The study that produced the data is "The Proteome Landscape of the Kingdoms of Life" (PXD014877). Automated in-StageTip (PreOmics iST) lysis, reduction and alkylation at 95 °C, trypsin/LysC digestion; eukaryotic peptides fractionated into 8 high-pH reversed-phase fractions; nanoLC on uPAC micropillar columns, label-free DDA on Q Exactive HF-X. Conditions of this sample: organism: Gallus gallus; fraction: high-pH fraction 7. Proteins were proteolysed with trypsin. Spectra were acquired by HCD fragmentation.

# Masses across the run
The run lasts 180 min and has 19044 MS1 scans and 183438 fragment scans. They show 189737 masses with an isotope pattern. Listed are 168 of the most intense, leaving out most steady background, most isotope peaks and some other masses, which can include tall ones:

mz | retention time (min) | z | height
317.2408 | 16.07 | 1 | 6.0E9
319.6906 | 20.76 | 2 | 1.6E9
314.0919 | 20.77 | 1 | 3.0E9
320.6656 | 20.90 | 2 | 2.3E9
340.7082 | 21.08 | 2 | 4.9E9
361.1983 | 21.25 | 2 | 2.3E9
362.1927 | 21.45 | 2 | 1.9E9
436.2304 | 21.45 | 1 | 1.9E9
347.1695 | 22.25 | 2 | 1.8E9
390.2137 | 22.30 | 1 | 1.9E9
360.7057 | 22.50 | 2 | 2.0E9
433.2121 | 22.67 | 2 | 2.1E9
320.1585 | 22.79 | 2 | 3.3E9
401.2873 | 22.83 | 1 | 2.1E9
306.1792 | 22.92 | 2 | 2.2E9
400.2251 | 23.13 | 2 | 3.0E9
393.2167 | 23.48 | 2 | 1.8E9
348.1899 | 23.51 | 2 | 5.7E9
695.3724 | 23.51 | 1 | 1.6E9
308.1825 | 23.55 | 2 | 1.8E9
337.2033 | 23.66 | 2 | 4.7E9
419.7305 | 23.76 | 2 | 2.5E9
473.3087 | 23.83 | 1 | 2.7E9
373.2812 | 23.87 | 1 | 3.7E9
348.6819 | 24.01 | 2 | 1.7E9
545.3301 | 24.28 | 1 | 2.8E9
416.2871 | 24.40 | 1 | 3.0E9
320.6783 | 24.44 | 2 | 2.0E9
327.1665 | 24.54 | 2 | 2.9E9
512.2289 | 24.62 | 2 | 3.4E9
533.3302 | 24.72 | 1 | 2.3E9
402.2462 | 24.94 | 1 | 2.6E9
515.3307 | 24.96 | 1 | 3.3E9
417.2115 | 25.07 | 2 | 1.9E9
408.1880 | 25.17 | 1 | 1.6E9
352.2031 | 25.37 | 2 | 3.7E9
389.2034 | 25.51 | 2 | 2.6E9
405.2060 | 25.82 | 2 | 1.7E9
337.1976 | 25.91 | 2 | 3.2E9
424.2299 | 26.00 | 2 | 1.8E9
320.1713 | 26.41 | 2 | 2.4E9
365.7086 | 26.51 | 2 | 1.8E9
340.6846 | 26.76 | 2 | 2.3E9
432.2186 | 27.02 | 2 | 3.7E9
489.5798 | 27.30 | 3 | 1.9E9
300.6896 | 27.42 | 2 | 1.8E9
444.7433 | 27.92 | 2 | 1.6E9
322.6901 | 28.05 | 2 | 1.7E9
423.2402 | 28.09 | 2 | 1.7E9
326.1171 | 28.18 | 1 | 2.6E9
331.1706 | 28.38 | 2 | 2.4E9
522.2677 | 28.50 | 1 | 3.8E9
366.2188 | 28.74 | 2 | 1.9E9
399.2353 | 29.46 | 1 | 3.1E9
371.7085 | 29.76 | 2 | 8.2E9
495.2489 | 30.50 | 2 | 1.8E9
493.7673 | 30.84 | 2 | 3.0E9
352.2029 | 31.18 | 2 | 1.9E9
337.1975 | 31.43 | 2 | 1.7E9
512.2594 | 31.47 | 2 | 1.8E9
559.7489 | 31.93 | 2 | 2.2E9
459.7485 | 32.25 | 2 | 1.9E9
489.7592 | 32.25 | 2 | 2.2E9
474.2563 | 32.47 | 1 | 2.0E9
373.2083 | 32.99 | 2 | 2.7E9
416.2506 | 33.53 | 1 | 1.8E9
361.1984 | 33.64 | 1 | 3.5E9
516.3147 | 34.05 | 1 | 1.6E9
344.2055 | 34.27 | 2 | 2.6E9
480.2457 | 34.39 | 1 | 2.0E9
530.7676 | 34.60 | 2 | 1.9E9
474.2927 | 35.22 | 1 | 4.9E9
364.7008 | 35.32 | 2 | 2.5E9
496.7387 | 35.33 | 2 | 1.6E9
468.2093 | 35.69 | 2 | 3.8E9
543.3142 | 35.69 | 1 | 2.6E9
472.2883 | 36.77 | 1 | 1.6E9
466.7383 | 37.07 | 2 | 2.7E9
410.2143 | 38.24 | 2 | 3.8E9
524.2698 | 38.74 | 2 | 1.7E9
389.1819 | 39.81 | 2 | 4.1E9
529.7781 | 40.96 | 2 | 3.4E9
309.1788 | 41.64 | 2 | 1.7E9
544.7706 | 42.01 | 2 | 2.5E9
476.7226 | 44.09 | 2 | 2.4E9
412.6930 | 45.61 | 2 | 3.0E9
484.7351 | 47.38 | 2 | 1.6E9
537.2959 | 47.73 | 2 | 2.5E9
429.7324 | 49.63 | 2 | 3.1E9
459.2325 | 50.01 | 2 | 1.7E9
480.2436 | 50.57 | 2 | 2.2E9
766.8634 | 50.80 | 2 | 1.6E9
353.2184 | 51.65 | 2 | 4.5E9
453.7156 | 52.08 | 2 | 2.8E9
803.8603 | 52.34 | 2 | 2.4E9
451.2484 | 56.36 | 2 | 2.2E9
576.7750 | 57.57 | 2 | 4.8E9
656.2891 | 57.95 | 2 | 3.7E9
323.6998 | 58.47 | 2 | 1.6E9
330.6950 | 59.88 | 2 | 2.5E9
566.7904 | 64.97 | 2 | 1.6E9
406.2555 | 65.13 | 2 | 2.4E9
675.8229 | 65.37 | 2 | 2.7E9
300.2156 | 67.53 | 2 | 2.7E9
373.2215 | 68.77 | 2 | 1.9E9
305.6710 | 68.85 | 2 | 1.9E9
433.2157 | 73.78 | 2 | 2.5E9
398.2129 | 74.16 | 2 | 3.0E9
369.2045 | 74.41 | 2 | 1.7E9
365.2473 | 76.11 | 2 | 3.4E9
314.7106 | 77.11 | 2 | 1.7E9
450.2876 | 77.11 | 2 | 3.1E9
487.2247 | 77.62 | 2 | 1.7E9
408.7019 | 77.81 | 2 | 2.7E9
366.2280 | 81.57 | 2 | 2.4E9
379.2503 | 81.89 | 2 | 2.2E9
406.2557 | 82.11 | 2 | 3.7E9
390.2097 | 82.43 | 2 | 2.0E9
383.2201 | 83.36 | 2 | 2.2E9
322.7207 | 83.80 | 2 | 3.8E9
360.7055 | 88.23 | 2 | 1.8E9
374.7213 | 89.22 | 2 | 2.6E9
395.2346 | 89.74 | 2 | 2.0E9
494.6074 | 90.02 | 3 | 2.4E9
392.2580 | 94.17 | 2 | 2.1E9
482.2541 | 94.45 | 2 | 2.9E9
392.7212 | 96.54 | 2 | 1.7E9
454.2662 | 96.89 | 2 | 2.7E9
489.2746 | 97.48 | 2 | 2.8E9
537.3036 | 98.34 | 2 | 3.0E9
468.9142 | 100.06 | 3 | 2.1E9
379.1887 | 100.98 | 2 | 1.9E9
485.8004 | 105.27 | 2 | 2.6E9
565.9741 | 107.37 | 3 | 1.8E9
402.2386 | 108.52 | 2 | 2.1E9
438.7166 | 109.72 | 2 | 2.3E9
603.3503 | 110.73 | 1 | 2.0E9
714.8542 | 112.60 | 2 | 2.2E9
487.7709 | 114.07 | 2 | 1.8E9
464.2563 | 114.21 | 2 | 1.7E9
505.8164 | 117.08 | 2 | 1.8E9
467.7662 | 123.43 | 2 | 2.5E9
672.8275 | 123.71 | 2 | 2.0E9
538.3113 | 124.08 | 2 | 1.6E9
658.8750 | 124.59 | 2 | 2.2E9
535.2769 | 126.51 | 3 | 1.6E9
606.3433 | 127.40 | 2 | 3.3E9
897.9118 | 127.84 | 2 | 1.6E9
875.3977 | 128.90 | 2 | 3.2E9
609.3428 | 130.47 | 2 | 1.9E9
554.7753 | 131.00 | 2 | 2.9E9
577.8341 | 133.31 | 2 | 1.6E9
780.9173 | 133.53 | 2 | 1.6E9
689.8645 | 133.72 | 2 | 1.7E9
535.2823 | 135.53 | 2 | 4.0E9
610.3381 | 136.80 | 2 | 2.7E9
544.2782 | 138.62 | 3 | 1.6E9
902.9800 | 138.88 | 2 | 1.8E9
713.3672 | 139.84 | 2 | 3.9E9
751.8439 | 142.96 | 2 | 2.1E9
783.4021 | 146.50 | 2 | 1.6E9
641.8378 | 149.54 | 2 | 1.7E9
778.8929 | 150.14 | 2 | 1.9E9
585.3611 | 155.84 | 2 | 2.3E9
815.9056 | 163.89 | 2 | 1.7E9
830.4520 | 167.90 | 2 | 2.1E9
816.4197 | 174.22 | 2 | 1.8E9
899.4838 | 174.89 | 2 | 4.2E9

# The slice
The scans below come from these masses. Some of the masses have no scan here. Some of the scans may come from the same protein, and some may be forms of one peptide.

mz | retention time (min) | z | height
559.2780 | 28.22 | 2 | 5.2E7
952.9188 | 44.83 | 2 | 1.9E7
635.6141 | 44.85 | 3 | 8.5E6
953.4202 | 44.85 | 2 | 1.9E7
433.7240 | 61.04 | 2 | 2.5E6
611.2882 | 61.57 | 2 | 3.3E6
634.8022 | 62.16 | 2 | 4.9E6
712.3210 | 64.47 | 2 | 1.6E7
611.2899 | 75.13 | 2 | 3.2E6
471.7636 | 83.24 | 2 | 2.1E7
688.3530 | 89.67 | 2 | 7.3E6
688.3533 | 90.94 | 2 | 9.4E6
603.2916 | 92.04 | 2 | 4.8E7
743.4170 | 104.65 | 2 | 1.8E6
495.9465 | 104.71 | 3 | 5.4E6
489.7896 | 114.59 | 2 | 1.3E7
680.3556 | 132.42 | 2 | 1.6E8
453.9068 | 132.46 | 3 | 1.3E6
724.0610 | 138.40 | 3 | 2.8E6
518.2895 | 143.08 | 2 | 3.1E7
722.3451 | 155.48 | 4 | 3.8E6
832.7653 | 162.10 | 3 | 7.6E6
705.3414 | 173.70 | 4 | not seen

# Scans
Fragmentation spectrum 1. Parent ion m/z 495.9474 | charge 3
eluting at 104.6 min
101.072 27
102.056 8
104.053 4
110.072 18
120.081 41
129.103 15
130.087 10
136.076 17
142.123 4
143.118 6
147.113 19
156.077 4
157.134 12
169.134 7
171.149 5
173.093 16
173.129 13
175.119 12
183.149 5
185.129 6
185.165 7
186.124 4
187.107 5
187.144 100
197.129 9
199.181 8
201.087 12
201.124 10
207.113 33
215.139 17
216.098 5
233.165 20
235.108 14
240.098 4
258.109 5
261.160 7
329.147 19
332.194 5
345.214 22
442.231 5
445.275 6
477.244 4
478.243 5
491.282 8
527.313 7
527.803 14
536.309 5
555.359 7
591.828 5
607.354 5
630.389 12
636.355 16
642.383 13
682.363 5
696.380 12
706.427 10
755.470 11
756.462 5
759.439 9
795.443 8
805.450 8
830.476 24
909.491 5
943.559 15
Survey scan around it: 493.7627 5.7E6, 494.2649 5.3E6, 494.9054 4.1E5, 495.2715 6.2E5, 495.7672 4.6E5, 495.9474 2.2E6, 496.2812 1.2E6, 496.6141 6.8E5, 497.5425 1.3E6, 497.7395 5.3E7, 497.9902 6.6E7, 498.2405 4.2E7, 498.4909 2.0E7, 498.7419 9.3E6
Marked peaks:
147.113  y1
332.194  y3
445.275  y4
630.389  y5
759.439  y6
830.476  y7
943.559  y8
536.309  y9^2+
636.355  y11^2+
215.139  b2
129.103  y1-H2O
130.087  y1-NH3
201.124  y2-NH3
527.803  y9-NH3^2+
591.828  y10-H2O^2+
197.129  b2-H2O
187.144  a2
329.147  AEQ internal
442.231  IAEQ internal
101.072  immonium Q
102.056  immonium E
First choice: TIAEQLAEK(+57.02)INAK (0.90)
From: Probable ATP-dependent RNA helicase DDX46 (DDX46, E1BSC0)

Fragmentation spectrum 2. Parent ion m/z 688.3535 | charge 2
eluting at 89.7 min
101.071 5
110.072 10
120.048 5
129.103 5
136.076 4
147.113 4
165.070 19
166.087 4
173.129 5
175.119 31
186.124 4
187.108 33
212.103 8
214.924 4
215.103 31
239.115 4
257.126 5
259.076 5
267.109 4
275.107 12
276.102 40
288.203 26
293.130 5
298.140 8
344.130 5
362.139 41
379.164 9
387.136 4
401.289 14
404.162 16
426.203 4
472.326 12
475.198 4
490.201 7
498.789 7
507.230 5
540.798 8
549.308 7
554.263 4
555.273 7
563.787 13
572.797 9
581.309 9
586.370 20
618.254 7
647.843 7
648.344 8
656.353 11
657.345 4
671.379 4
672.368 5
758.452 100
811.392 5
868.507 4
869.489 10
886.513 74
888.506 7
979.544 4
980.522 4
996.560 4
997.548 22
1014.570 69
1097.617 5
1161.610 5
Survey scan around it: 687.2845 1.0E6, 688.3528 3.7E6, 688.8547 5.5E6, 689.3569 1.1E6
Marked peaks:
175.119  y1
288.203  y2
401.289  y3
472.326  y4
586.370  y5
758.452  y7
886.513  y8
1014.570  y9
1161.610  y10
581.309  y10^2+
215.103  b2
362.139  b3
490.201  b4
618.254  b5
868.507  y8-H2O
869.489  y8-NH3
996.560  y9-H2O
997.548  y9-NH3
498.789  y9-H2O^2+
549.308  y10-CH4SO^2+
572.797  y10-NH3^2+
298.140  b3-CH4SO
344.130  b3-H2O
187.108  a2
656.353  prec-CH4SO^2+
257.126  QQ internal
276.102  M(+15.99)Q internal
404.162  M(+15.99)QQ internal
475.198  M(+15.99)QQA internal
101.071  immonium Q
First choice: DVM(+15.99)QQATNAILR (0.99)
From: Probable ATP-dependent RNA helicase DDX46 (DDX46, E1BSC0)

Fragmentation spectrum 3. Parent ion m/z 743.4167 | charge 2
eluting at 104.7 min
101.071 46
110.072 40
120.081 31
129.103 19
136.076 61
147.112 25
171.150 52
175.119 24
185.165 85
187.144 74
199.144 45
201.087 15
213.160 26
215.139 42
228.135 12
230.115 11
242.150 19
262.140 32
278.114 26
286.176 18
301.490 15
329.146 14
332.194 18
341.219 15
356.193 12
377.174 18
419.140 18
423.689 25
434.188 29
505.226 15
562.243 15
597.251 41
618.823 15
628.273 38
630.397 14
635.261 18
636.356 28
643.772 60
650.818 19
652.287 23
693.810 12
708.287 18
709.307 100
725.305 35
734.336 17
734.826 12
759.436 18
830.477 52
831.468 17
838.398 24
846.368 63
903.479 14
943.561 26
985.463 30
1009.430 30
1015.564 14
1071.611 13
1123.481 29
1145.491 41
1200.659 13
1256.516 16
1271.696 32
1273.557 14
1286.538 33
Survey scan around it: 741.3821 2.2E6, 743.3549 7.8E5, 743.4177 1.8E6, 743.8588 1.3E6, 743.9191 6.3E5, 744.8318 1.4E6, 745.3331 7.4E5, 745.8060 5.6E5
The same neutral mass as scan 1, in a different charge state and at about the same time. Shared peaks include scan 1's b2, y1, y3, y5, y6, y7, y8 and y11^2+.
Marked peaks:
147.112  y1
332.194  y3
630.397  y5
759.436  y6
830.477  y7
943.561  y8
1071.611  y9
1200.659  y10
1271.696  y11
636.356  y11^2+
215.139  b2
286.176  b3
129.103  y1-H2O
187.144  a2
329.146  AEQ internal
101.071  immonium Q
First choice: TIAEQLAEK(+57.02)INAK (0.75)
From: Probable ATP-dependent RNA helicase DDX46 (DDX46, E1BSC0), if the peptide is right

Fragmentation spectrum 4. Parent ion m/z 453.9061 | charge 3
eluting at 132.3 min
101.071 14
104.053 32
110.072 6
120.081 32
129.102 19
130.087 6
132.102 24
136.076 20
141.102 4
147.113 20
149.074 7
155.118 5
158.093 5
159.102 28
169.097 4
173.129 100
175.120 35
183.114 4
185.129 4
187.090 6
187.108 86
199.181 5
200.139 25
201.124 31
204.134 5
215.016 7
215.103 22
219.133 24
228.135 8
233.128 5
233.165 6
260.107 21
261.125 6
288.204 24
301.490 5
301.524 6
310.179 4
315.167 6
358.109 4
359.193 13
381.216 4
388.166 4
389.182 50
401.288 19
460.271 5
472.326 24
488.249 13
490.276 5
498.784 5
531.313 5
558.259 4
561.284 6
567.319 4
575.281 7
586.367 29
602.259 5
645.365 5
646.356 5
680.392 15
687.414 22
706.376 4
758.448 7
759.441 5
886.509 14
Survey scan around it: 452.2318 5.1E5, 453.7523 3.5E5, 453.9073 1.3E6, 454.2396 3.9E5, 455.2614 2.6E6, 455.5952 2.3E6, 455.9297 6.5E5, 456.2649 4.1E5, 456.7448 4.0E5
Compared with scan 2, the neutral mass is about 16.00 Da lighter. The peaks in common include scan 2's b2, y1, y2, y3, y4, y5, y7 and y8. Shifted by that mass: scan 2's b5 to 602.259.
Marked peaks:
175.120  y1
288.204  y2
401.288  y3
472.326  y4
586.367  y5
687.414  y6
758.448  y7
886.509  y8
215.103  b2
602.259  b5
158.093  y1-NH3
498.784  y9-H2O^2+
187.108  a2
388.166  MQQ internal
101.071  immonium Q
104.053  immonium M
First choice: DVMQQATNAILR (0.99)
From: Probable ATP-dependent RNA helicase DDX46 (DDX46, E1BSC0)

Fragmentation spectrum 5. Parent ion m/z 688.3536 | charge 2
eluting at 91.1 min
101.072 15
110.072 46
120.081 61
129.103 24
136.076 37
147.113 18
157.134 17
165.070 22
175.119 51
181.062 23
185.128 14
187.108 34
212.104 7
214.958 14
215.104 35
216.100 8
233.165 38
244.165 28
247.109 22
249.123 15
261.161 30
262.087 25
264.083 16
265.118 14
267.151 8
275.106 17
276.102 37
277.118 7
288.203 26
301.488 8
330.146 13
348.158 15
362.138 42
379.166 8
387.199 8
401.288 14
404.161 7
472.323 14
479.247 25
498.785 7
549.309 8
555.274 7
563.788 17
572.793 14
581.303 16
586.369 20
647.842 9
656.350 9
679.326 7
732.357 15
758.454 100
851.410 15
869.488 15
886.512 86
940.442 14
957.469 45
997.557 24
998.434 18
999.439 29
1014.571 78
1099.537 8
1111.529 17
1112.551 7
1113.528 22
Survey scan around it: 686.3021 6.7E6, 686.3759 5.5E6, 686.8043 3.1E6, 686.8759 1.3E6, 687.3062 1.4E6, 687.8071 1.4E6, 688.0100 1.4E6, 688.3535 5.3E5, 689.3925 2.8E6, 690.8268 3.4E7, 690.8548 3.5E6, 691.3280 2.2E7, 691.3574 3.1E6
The same precursor as scan 2. Shared peaks include that scan's y2, y3, y4, y5, y7, y8, y9 and y10^2+.
Marked peaks:
175.119  y1
288.203  y2
401.288  y3
472.323  y4
586.369  y5
758.454  y7
886.512  y8
1014.571  y9
581.303  y10^2+
215.104  b2
362.138  b3
869.488  y8-NH3
498.785  y9-H2O^2+
549.309  y10-CH4SO^2+
572.793  y10-NH3^2+
187.108  a2
404.161  M(+15.99)QQ internal
101.072  immonium Q
First choice: DVM(+15.99)QQATNAILR (0.99)
From: Probable ATP-dependent RNA helicase DDX46 (DDX46, E1BSC0)

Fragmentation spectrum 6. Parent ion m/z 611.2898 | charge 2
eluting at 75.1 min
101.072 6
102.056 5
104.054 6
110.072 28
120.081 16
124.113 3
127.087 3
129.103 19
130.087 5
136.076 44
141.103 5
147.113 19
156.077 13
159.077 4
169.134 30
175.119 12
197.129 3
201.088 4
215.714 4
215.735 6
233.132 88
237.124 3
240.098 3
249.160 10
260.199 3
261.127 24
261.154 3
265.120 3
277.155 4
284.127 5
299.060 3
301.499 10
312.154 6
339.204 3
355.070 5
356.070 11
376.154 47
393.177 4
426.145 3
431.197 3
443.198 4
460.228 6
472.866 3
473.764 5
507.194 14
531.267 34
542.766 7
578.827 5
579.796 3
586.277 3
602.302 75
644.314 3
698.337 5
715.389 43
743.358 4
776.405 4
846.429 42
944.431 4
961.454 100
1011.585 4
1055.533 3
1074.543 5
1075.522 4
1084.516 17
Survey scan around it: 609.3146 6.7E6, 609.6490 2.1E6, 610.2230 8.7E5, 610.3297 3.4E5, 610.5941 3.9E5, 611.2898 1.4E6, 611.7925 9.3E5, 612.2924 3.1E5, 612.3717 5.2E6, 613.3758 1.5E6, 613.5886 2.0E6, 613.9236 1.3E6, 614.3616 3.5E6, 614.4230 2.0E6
Marked peaks:
175.119  y1
460.228  y4
531.267  y5
602.302  y6
715.389  y7
846.429  y8
961.454  y9
1074.543  y10
261.127  b2
376.154  b3
507.194  b4
443.198  y4-NH3
944.431  y9-NH3
197.129  b2-CH4SO
312.154  b3-CH4SO
233.132  a2
431.197  DMLA internal
104.054  immonium M
First choice: M(+15.99)IDMLAANNGR (0.99)
From: Probable ATP-dependent RNA helicase DDX46 (DDX46, E1BSC0)

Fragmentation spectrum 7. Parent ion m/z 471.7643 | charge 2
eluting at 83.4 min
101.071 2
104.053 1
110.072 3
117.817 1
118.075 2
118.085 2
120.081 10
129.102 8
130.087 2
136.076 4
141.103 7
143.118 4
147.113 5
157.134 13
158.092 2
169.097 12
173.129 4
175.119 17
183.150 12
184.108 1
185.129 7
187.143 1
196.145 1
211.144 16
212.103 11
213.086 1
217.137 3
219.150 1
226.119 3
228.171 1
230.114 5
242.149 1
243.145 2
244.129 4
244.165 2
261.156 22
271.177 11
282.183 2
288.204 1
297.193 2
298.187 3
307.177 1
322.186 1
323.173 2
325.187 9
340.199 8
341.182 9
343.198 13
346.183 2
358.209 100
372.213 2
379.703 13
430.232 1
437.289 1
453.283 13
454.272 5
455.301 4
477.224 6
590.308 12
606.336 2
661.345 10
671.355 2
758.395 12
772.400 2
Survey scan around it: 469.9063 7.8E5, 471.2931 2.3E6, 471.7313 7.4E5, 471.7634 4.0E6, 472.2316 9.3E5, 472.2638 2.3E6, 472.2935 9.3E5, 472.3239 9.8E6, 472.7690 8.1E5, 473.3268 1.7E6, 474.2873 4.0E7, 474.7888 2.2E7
Marked peaks:
175.119  y1
346.183  y3
477.224  y4
590.308  y5
661.345  y6
758.395  y7
379.703  y7^2+
185.129  b2
282.183  b3
158.092  y1-NH3
157.134  a2
104.053  immonium M
First choice: AIPAIMNGR (0.99)
From: Probable ATP-dependent RNA helicase DDX46 (DDX46, E1BSC0)

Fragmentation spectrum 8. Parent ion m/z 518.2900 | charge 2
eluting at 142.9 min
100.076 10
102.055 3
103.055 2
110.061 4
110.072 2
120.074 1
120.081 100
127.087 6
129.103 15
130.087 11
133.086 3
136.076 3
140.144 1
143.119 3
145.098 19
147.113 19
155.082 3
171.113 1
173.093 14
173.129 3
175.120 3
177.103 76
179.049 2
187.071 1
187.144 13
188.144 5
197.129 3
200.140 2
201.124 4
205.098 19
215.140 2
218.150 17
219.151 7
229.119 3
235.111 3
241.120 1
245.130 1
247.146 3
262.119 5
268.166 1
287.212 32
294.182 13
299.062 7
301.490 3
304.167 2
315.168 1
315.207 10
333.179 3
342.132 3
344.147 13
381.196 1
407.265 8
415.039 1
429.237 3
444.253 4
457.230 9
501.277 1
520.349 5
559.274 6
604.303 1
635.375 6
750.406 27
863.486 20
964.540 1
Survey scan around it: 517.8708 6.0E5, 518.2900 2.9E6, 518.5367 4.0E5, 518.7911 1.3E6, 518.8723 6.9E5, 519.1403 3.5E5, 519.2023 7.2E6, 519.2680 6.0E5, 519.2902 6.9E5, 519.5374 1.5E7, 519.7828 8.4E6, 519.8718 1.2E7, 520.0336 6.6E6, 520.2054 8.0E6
Marked peaks:
147.113  y1
294.182  y2
407.265  y3
520.349  y4
635.375  y5
750.406  y6
863.486  y7
964.540  y8
173.093  b2
129.103  y1-H2O
130.087  y1-NH3
155.082  b2-H2O
268.166  b3-H2O
145.098  a2
187.144  TI-CO internal
197.129  TI-H2O internal
201.124  ID-CO internal
215.140  TI internal
229.119  ID internal
344.147  IDD internal
457.230  IDDI internal
120.081  immonium F
First choice: ATIDDILFK (0.99)
From: General transcription factor IIH subunit (GTF2H2, E1C9E6)

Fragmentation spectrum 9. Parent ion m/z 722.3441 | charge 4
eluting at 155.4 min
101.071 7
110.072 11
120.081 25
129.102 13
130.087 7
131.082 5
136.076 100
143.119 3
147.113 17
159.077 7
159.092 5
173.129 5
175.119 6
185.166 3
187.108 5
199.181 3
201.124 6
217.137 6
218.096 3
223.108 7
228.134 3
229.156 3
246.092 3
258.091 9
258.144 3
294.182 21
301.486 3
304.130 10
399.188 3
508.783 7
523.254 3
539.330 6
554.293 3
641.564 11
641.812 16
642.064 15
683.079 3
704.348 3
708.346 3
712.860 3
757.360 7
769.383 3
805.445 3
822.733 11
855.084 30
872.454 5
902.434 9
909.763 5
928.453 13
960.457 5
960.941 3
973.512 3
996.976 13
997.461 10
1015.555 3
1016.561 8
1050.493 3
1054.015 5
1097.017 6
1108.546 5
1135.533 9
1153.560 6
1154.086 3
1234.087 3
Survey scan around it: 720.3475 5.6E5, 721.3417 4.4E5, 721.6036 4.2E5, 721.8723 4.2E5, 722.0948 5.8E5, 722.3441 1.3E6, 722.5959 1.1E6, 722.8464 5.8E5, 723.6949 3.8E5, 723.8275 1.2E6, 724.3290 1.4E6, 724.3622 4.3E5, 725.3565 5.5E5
Marked peaks:
147.113  y1
294.182  y2
523.254  y4
554.293  y9^2+
757.360  y12^2+
928.453  y16^2+
996.976  y17^2+
1097.017  y19^2+
1153.560  y20^2+
769.383  y20^3+
822.733  y21^3+
855.084  y22^3+
641.564  y22^4+
159.077  b2
129.102  y1-H2O
130.087  y1-NH3
304.130  b3-H2O
131.082  a2
173.129  LS-CO internal
201.124  LS internal
228.134  IN internal
258.091  PC(+57.02) internal
708.346  PC(+57.02)LSLH internal
101.071  immonium Q
110.072  immonium H
120.081  immonium F
136.076  immonium Y
641.812  y22^4+ isotope
642.064  y22^4+ 2nd isotope
First choice: ASYPC(+57.02)LSLHGGIDQYDRDSIINDFK picked at isotope +2 (0.99)
From: Probable ATP-dependent RNA helicase DDX46 (DDX46, E1BSC0)

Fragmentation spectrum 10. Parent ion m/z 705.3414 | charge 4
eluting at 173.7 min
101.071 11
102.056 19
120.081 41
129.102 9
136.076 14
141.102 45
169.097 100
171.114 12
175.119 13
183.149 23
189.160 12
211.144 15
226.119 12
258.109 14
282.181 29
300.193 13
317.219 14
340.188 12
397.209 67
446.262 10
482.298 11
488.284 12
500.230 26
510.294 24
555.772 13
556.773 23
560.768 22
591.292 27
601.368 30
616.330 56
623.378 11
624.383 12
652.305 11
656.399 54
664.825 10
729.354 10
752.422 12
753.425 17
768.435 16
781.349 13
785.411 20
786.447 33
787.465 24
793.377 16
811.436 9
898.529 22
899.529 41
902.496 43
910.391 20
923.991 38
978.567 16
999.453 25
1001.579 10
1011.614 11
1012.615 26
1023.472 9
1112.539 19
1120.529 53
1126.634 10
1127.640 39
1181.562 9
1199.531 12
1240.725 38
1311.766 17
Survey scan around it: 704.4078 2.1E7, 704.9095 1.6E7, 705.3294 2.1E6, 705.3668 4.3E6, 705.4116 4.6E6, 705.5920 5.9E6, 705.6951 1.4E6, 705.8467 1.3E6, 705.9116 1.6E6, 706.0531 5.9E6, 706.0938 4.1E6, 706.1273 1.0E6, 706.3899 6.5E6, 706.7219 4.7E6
Marked peaks:
175.119  y1
652.305  y5
781.349  y6
910.391  y7
1023.472  y8
1120.529  y9
560.768  y9^2+
555.772  b9^2+
591.292  b10^2+
664.825  b11^2+
793.377  b13^2+
101.071  immonium Q
102.056  immonium E
120.081  immonium F
136.076  immonium Y
First choice: SYHHLFPLDAFQEIPLEEYQGER (0.90)
From: General transcription factor IIH subunit (GTF2H2, E1C9E6)

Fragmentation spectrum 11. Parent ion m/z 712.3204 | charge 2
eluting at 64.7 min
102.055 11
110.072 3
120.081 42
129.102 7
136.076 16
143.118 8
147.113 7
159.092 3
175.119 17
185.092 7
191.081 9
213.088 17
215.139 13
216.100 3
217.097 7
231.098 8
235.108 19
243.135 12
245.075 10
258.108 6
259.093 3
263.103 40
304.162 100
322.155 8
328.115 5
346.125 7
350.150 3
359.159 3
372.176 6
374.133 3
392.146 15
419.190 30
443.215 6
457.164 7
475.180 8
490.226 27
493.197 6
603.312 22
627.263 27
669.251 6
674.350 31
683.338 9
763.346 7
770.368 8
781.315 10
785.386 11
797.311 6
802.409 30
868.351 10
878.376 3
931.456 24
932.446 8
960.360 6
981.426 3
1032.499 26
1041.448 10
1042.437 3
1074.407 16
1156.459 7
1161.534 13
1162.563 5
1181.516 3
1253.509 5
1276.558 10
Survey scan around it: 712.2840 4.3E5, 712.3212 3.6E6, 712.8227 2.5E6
Marked peaks:
175.119  y1
304.162  y2
419.190  y3
490.226  y4
603.312  y5
674.350  y6
802.409  y7
931.456  y8
1032.499  y9
1161.534  y10
1276.558  y11
263.103  b2
392.146  b3
493.197  b4
785.386  y7-NH3
374.133  b3-H2O
475.180  b4-H2O
235.108  a2
213.088  ET-H2O internal
231.098  ET internal
245.075  DE internal
258.108  EQ internal
328.115  DET-H2O internal
346.125  DET internal
359.159  TEQ internal
102.055  immonium E
120.081  immonium F
First choice: FDETEQALAN(+0.98)ER (0.99)
From: Probable ATP-dependent RNA helicase DDX46 (DDX46, E1BSC0)

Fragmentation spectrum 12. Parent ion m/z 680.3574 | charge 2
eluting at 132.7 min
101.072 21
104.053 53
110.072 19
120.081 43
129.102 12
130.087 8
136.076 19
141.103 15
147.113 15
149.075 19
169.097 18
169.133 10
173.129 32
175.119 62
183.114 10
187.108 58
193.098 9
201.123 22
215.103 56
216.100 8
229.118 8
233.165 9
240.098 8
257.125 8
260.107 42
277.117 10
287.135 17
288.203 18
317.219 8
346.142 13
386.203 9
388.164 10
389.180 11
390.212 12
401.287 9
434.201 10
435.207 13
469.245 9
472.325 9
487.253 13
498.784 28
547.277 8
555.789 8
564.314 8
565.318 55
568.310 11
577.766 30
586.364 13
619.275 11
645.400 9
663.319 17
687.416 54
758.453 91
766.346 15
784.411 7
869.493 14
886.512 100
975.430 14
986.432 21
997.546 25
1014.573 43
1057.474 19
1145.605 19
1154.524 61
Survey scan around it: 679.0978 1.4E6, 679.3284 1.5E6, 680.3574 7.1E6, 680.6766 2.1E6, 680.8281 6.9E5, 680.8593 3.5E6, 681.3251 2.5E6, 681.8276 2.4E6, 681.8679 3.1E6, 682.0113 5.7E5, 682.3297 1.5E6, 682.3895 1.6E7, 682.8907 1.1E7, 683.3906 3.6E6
Same neutral mass as scan 4, in a different charge state and at about the same time. Shared peaks include that scan's y1, y2, y3, y4, y5, y6, y7 and y8.
Marked peaks:
175.119  y1
288.203  y2
401.287  y3
472.325  y4
586.364  y5
687.416  y6
758.453  y7
886.512  y8
1014.573  y9
1145.605  y10
215.103  b2
346.142  b3
869.493  y8-NH3
997.546  y9-NH3
498.784  y9-H2O^2+
187.108  a2
216.100  TN internal
257.125  QQ internal
260.107  MQ internal
287.135  ATN internal
388.164  MQQ internal
101.072  immonium Q
104.053  immonium M
First choice: DVMQQATNAILR (0.99)
From: Probable ATP-dependent RNA helicase DDX46 (DDX46, E1BSC0)

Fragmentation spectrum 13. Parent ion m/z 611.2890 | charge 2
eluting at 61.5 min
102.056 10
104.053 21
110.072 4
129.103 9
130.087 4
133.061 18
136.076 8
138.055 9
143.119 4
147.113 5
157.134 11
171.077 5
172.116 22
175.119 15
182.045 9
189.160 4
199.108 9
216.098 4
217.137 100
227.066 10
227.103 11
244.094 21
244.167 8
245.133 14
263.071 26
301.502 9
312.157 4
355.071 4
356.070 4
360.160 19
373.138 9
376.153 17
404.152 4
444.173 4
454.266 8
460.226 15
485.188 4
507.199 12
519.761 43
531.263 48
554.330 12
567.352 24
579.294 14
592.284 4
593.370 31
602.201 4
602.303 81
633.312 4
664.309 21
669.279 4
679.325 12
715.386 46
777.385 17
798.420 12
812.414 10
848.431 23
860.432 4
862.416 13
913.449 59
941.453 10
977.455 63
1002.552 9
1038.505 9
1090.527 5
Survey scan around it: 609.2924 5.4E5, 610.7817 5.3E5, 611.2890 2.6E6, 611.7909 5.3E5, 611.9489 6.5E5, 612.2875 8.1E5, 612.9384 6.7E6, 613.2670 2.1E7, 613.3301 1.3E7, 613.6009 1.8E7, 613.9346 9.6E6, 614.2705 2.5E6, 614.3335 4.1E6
The same precursor as scan 6, but 14 min earlier. A modification may sit on another residue here, which would move the fragments between the two sites. Recurring here: scan 6's b4, y1, y4, y5, y6 and y7.
Marked peaks:
175.119  y1
460.226  y4
531.263  y5
602.303  y6
715.386  y7
862.416  y8
977.455  y9
1090.527  y10
245.133  b2
360.160  b3
507.199  b4
798.420  y8-CH4SO
913.449  y9-CH4SO
217.137  a2
579.294  prec-CH4SO^2+
263.071  DM(+15.99) internal
376.153  IDM(+15.99) internal
104.053  immonium M
First choice: MIDM(+15.99)LAANNGR (0.99)
From: Probable ATP-dependent RNA helicase DDX46 (DDX46, E1BSC0)

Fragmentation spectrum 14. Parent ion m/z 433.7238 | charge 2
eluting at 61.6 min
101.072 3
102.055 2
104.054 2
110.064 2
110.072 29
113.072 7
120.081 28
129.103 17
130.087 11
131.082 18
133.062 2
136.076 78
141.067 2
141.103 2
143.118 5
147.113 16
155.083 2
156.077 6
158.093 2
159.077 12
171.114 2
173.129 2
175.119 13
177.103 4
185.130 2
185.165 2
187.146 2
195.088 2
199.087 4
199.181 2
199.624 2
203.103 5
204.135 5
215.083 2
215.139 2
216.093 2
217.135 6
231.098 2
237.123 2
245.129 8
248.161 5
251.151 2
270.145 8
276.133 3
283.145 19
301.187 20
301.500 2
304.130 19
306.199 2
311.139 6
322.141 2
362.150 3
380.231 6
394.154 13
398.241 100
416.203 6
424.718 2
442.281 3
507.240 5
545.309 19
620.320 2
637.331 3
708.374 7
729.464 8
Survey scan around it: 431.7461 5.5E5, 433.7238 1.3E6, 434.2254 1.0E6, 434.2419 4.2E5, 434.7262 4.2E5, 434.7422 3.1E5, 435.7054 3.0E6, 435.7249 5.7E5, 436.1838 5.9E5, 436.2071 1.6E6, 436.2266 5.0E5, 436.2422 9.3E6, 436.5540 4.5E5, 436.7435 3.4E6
Marked peaks:
147.113  y1
204.135  y2
301.187  y3
398.241  y4
199.624  y4^2+
545.309  y5
708.374  y6
159.077  b2
322.141  b3
129.103  y1-H2O
130.087  y1-NH3
380.231  y4-H2O
141.067  b2-H2O
304.130  b3-H2O
131.082  a2
424.718  prec-H2O^2+
155.083  PG internal
217.135  FP-CO internal
245.129  FP internal
283.145  YF-CO internal
311.139  YF internal
120.081  immonium F
136.076  immonium Y
First choice: GTYFPPGK (0.99)
From: Probable ATP-dependent RNA helicase DDX46 (DDX46, E1BSC0)

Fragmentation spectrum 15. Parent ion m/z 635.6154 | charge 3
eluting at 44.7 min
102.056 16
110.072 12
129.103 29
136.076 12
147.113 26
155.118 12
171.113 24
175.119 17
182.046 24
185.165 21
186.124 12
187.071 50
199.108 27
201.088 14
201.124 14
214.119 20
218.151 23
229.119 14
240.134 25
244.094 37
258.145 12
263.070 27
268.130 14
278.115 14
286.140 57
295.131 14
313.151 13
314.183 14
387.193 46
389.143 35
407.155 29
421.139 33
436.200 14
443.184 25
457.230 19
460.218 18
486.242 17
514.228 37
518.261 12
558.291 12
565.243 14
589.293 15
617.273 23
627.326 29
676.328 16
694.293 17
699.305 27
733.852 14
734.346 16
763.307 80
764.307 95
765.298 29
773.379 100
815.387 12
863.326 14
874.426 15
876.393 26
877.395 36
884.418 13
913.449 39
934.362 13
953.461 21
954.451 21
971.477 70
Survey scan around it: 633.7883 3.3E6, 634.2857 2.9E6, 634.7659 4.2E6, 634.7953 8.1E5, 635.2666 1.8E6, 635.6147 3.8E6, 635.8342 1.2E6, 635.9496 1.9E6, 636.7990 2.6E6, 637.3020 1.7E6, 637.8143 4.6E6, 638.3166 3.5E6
Marked peaks:
147.113  y1
518.261  y5
589.293  y6
676.328  y7
773.379  y8
387.193  y8^2+
874.426  y9
971.477  y10
486.242  y10^2+
263.070  b2
421.139  b4
863.326  b9
934.362  b10
129.103  y1-H2O
258.145  y2-H2O
286.140  y6-H2O^2+
953.461  y10-H2O
954.451  y10-NH3
733.852  y16-H2O^2+
734.346  y16-NH3^2+
313.151  GTPG internal
514.228  PGSSNA internal
102.056  immonium E
First choice: DM(+15.99)GTPGSSNAPTPSAGNAEK (0.99)
From: Probable ATP-dependent RNA helicase DDX46 (DDX46, E1BSC0)

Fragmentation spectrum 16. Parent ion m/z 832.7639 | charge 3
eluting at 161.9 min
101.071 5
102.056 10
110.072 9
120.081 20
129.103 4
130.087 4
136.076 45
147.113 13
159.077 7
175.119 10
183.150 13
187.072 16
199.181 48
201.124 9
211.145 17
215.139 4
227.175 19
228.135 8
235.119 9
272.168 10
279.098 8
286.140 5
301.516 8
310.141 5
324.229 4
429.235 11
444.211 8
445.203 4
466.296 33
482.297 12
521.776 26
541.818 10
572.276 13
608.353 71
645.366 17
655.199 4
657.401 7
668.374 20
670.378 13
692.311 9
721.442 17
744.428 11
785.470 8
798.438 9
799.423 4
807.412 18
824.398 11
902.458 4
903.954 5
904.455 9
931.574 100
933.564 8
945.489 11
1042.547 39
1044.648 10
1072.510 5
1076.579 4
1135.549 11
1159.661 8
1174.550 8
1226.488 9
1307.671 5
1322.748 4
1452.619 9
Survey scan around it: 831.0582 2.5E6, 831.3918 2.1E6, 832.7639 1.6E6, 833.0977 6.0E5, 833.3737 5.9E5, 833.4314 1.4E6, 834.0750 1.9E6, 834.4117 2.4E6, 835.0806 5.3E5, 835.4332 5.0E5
Marked peaks:
147.113  y1
608.353  y5
721.442  y6
931.574  y8
466.296  y8^2+
1044.648  y9
1322.748  y11
1135.549  y19^2+
227.175  b2
429.235  b4
670.378  b6
798.438  b7
1174.550  b10
1452.619  b12
129.103  y1-H2O
130.087  y1-NH3
199.181  a2
183.150  IP-CO internal
201.124  IS internal
211.145  IP internal
228.135  VQ internal
235.119  PH internal
279.098  YD internal
324.229  IPL internal
444.211  SDLQ internal
101.071  immonium Q
102.056  immonium E
110.072  immonium H
136.076  immonium Y
First choice: IISDLQQSC(+57.02)EYDIPLLPHVQK (0.50); or IISDLQQSC(+57.02)EYDIPILPHVQK (0.50)
The sequence fits with Ile and with Leu.
From: Ras-specific guanine nucleotide-releasing factor RalGPS1 (RALGPS1, Q5ZJK0) (or a close relative)

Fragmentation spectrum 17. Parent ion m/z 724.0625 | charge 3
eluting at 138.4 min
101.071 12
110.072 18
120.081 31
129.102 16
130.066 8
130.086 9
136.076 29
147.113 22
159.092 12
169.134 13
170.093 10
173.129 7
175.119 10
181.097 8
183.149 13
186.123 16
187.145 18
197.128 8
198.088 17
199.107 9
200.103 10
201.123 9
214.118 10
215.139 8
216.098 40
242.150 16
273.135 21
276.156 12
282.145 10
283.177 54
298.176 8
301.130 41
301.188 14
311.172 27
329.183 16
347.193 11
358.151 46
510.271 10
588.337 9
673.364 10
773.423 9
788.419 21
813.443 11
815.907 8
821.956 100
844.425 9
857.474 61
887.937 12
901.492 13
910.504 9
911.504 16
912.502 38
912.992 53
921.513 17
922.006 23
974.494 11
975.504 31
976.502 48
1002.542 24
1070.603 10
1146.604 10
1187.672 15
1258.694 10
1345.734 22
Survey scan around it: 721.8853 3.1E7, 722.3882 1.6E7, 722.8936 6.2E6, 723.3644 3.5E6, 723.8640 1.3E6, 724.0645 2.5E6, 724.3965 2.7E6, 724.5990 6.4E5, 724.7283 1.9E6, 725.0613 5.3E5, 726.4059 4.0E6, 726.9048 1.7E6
Marked peaks:
147.113  y1
276.156  y2
347.193  y3
588.337  y5
788.419  y7
901.492  y8
1002.542  y9
1187.672  y10
1258.694  y11
1345.734  y12
673.364  y12^2+
773.423  y14^2+
821.956  y15^2+
857.474  y16^2+
921.513  y17^2+
216.098  b3
329.183  b4
912.502  b18^2+
129.102  y1-H2O
130.086  y1-NH3
130.066  y2-NH3^2+
813.443  y15-NH3^2+
912.992  y17-NH3^2+
198.088  b3-H2O
311.172  b4-H2O
510.271  b6-H2O
301.188  a4
173.129  TV-CO internal
181.097  PT-H2O internal
187.145  TI-CO internal
197.128  TI-H2O internal
199.107  PT internal
200.103  QA internal
201.123  TV internal
215.139  TI internal
242.150  IQ internal
298.176  PTV internal
101.071  immonium Q
First choice: GGTIQAPTVSAK(+57.02)TIAEQLAEK (0.90)
From: Probable ATP-dependent RNA helicase DDX46 (DDX46, E1BSC0)

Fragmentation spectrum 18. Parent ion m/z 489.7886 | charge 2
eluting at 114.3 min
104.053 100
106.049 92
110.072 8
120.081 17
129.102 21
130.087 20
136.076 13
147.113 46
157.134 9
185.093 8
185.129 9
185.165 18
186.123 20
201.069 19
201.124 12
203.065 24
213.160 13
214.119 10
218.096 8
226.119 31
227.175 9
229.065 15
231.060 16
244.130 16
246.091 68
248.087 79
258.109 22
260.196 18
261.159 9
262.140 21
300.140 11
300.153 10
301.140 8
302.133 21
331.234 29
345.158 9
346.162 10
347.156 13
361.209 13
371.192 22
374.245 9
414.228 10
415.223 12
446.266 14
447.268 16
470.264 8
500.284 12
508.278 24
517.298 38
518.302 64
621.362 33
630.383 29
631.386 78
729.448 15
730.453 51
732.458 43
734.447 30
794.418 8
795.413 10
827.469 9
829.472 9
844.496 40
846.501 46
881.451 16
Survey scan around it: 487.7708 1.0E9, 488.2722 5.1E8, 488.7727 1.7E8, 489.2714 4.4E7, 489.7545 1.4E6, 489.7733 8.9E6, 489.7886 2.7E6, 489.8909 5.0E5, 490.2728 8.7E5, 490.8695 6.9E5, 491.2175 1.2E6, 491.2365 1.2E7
Marked peaks:
147.113  y1
262.140  y2
361.209  y3
508.278  y4
621.362  y5
734.447  y6
244.130  b3
129.102  y1-H2O
130.087  y1-NH3
226.119  b3-H2O
120.081  immonium F
First choice: GSVIIFVDK picked at isotope +1 (0.99)
From: Probable ATP-dependent RNA helicase DDX46 (DDX46, E1BSC0)

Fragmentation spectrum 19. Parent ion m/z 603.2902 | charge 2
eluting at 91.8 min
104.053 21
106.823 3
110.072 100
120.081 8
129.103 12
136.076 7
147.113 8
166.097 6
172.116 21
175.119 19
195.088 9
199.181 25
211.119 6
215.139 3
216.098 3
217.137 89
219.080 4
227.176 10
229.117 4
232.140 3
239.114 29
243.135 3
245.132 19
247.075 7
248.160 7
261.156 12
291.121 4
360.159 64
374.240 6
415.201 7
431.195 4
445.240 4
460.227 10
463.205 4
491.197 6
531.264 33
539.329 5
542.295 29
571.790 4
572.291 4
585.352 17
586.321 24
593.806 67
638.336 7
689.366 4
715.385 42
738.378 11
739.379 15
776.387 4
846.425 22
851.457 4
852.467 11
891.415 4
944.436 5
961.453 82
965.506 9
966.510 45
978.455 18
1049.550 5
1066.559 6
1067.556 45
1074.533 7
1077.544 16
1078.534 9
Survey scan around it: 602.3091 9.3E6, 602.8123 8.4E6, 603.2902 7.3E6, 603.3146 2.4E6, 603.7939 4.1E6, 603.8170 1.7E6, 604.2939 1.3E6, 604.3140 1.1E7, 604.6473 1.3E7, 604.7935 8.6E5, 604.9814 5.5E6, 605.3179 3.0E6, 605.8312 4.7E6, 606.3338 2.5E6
Against scan 13, the neutral mass is about 16.00 Da lighter. The peaks in common include that scan's b2, b3, y1, y4, y5 and y7. Moved by the same mass: scan 13's b4 to 491.197, y8 to 846.425, y9 to 961.453, y10 to 1074.533.
Marked peaks:
175.119  y1
232.140  y2
460.227  y4
531.264  y5
715.385  y7
846.425  y8
961.453  y9
1074.533  y10
245.132  b2
360.159  b3
491.197  b4
415.201  y8-NH3^2+
217.137  a2
463.205  a4
431.195  DMLA internal
104.053  immonium M
First choice: MIDMLAANNGR (0.99)
From: Probable ATP-dependent RNA helicase DDX46 (DDX46, E1BSC0)
Probably mixed in: LLSDSFPPSNK, charge 2, m/z 602.81; its peaks: y1 147.113, b2 227.176, y2 261.156, y4 445.240, y5 542.295, y6 689.366, y8 891.415, y9 978.455

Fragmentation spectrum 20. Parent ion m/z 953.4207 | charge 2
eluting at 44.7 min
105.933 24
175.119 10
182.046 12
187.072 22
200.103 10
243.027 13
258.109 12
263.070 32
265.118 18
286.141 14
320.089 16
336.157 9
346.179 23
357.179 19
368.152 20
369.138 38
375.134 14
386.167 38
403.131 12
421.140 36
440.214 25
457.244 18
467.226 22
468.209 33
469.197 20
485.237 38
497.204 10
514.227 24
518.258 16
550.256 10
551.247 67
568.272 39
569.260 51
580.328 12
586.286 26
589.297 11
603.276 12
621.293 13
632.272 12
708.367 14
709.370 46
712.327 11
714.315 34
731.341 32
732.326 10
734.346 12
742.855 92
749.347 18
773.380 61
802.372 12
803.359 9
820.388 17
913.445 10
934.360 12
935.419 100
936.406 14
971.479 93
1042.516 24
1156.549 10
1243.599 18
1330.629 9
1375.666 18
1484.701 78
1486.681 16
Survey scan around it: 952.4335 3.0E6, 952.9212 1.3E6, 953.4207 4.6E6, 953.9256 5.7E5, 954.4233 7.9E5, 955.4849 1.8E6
Marked peaks:
518.258  y5
589.297  y6
773.380  y8
971.479  y10
1042.516  y11
1156.549  y12
1243.599  y13
1330.629  y14
1484.701  y16
742.855  y16^2+
263.070  b2
320.089  b3
421.140  b4
934.360  b10
734.346  y16-NH3^2+
403.131  b4-H2O
286.141  TPS internal
357.179  TPSA internal
514.227  PGSSNA internal
First choice: DM(+15.99)GTPGSSNAPTPSAGNAEK picked at isotope +1 (0.99)
From: Probable ATP-dependent RNA helicase DDX46 (DDX46, E1BSC0)

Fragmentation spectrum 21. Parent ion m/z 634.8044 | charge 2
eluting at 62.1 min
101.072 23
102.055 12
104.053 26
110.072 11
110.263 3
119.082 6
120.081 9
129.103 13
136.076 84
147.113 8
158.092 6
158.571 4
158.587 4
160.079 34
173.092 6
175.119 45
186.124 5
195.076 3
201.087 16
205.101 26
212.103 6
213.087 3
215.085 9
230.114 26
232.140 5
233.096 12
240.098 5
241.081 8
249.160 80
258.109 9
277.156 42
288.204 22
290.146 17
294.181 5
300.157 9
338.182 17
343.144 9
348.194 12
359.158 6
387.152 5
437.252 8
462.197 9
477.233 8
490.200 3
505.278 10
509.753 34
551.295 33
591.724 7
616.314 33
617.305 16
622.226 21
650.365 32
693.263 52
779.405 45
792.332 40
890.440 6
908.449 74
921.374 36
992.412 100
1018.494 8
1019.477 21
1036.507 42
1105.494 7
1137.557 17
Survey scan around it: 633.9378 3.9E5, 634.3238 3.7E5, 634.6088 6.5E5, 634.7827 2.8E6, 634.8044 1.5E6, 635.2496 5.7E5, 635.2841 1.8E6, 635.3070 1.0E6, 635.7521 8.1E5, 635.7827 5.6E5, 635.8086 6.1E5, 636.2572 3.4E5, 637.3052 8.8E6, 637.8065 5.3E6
Marked peaks:
175.119  y1
338.182  y2
437.252  y3
551.295  y4
650.365  y5
779.405  y6
908.449  y7
1036.507  y8
1137.557  y9
233.096  b2
490.200  b4
158.092  y1-NH3
890.440  y7-H2O
1018.494  y8-H2O
1019.477  y8-NH3
509.753  y8-H2O^2+
215.085  b2-H2O
343.144  b3-H2O
205.101  a2
212.103  TQ-H2O internal
230.114  TQ internal
240.098  QE-H2O internal
258.109  QE internal
359.158  TQE internal
387.152  QEE internal
101.072  immonium Q
102.055  immonium E
104.053  immonium M
136.076  immonium Y
First choice: MTQEEVNVYR (0.90)
From: Probable ATP-dependent RNA helicase DDX46 (DDX46, E1BSC0)
Probably mixed in: YLAEVAC(+57.02)GDDR, charge 2, m/z 634.78; its peaks: b2 277.156, y2 290.146, b3 348.194, y4 462.197, b4 477.233, y5 622.226, y6 693.263, y7 792.332, y8 921.374, y9 992.412, y10 1105.494

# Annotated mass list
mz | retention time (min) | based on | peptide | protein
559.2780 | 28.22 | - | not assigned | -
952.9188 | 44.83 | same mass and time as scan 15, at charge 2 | DM(+15.99)GTPGSSNAPTPSAGNAEK | DDX46
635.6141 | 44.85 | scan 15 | DM(+15.99)GTPGSSNAPTPSAGNAEK | DDX46
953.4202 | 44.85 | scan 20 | DM(+15.99)GTPGSSNAPTPSAGNAEK picked at isotope +1 | DDX46
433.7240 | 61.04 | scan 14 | GTYFPPGK | DDX46
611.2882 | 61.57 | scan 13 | MIDM(+15.99)LAANNGR | DDX46
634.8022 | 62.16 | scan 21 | MTQEEVNVYR | DDX46
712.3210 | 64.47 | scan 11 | FDETEQALAN(+0.98)ER | DDX46
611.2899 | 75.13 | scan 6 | M(+15.99)IDMLAANNGR | DDX46
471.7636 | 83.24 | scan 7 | AIPAIMNGR | DDX46
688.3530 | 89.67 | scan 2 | DVM(+15.99)QQATNAILR | DDX46
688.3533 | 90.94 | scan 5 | DVM(+15.99)QQATNAILR | DDX46
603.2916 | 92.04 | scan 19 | MIDMLAANNGR | DDX46
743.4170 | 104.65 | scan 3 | TIAEQLAEK(+57.02)INAK (uncertain) | DDX46, if the peptide is right
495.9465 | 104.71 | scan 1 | TIAEQLAEK(+57.02)INAK | DDX46
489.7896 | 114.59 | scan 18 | GSVIIFVDK picked at isotope +1 | DDX46
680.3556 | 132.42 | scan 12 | DVMQQATNAILR | DDX46
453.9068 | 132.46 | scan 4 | DVMQQATNAILR | DDX46
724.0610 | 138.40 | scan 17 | GGTIQAPTVSAK(+57.02)TIAEQLAEK | DDX46
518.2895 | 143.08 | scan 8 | ATIDDILFK | GTF2H2
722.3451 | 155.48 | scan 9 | ASYPC(+57.02)LSLHGGIDQYDRDSIINDFK picked at isotope +2 | DDX46
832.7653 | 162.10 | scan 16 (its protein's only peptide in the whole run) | IISDLQQSC(+57.02)EYDIPLLPHVQK (I or L uncertain) | RALGPS1 (or a close relative) (rests on one peptide)
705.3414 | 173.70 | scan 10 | SYHHLFPLDAFQEIPLEEYQGER | GTF2H2

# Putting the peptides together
- Scans 1, 2, 4, 5, 6, 7, 9, 11, 12, 13, 14, 15, 17, 18, 19, 20 and 21: 11 peptides of Probable ATP-dependent RNA helicase DDX46 (DDX46, E1BSC0). These scans cover residues 349-358, 406-414, 510-520, 624-632, 646-670, 784-795, 833-852, 883-919 and 982-989 of its 1043 residues. Scan 3 may belong here too.
- Scans 8 and 10: 2 peptides of General transcription factor IIH subunit (GTF2H2, E1C9E6). These scans cover residues 32-40 and 321-343 of its 395 residues.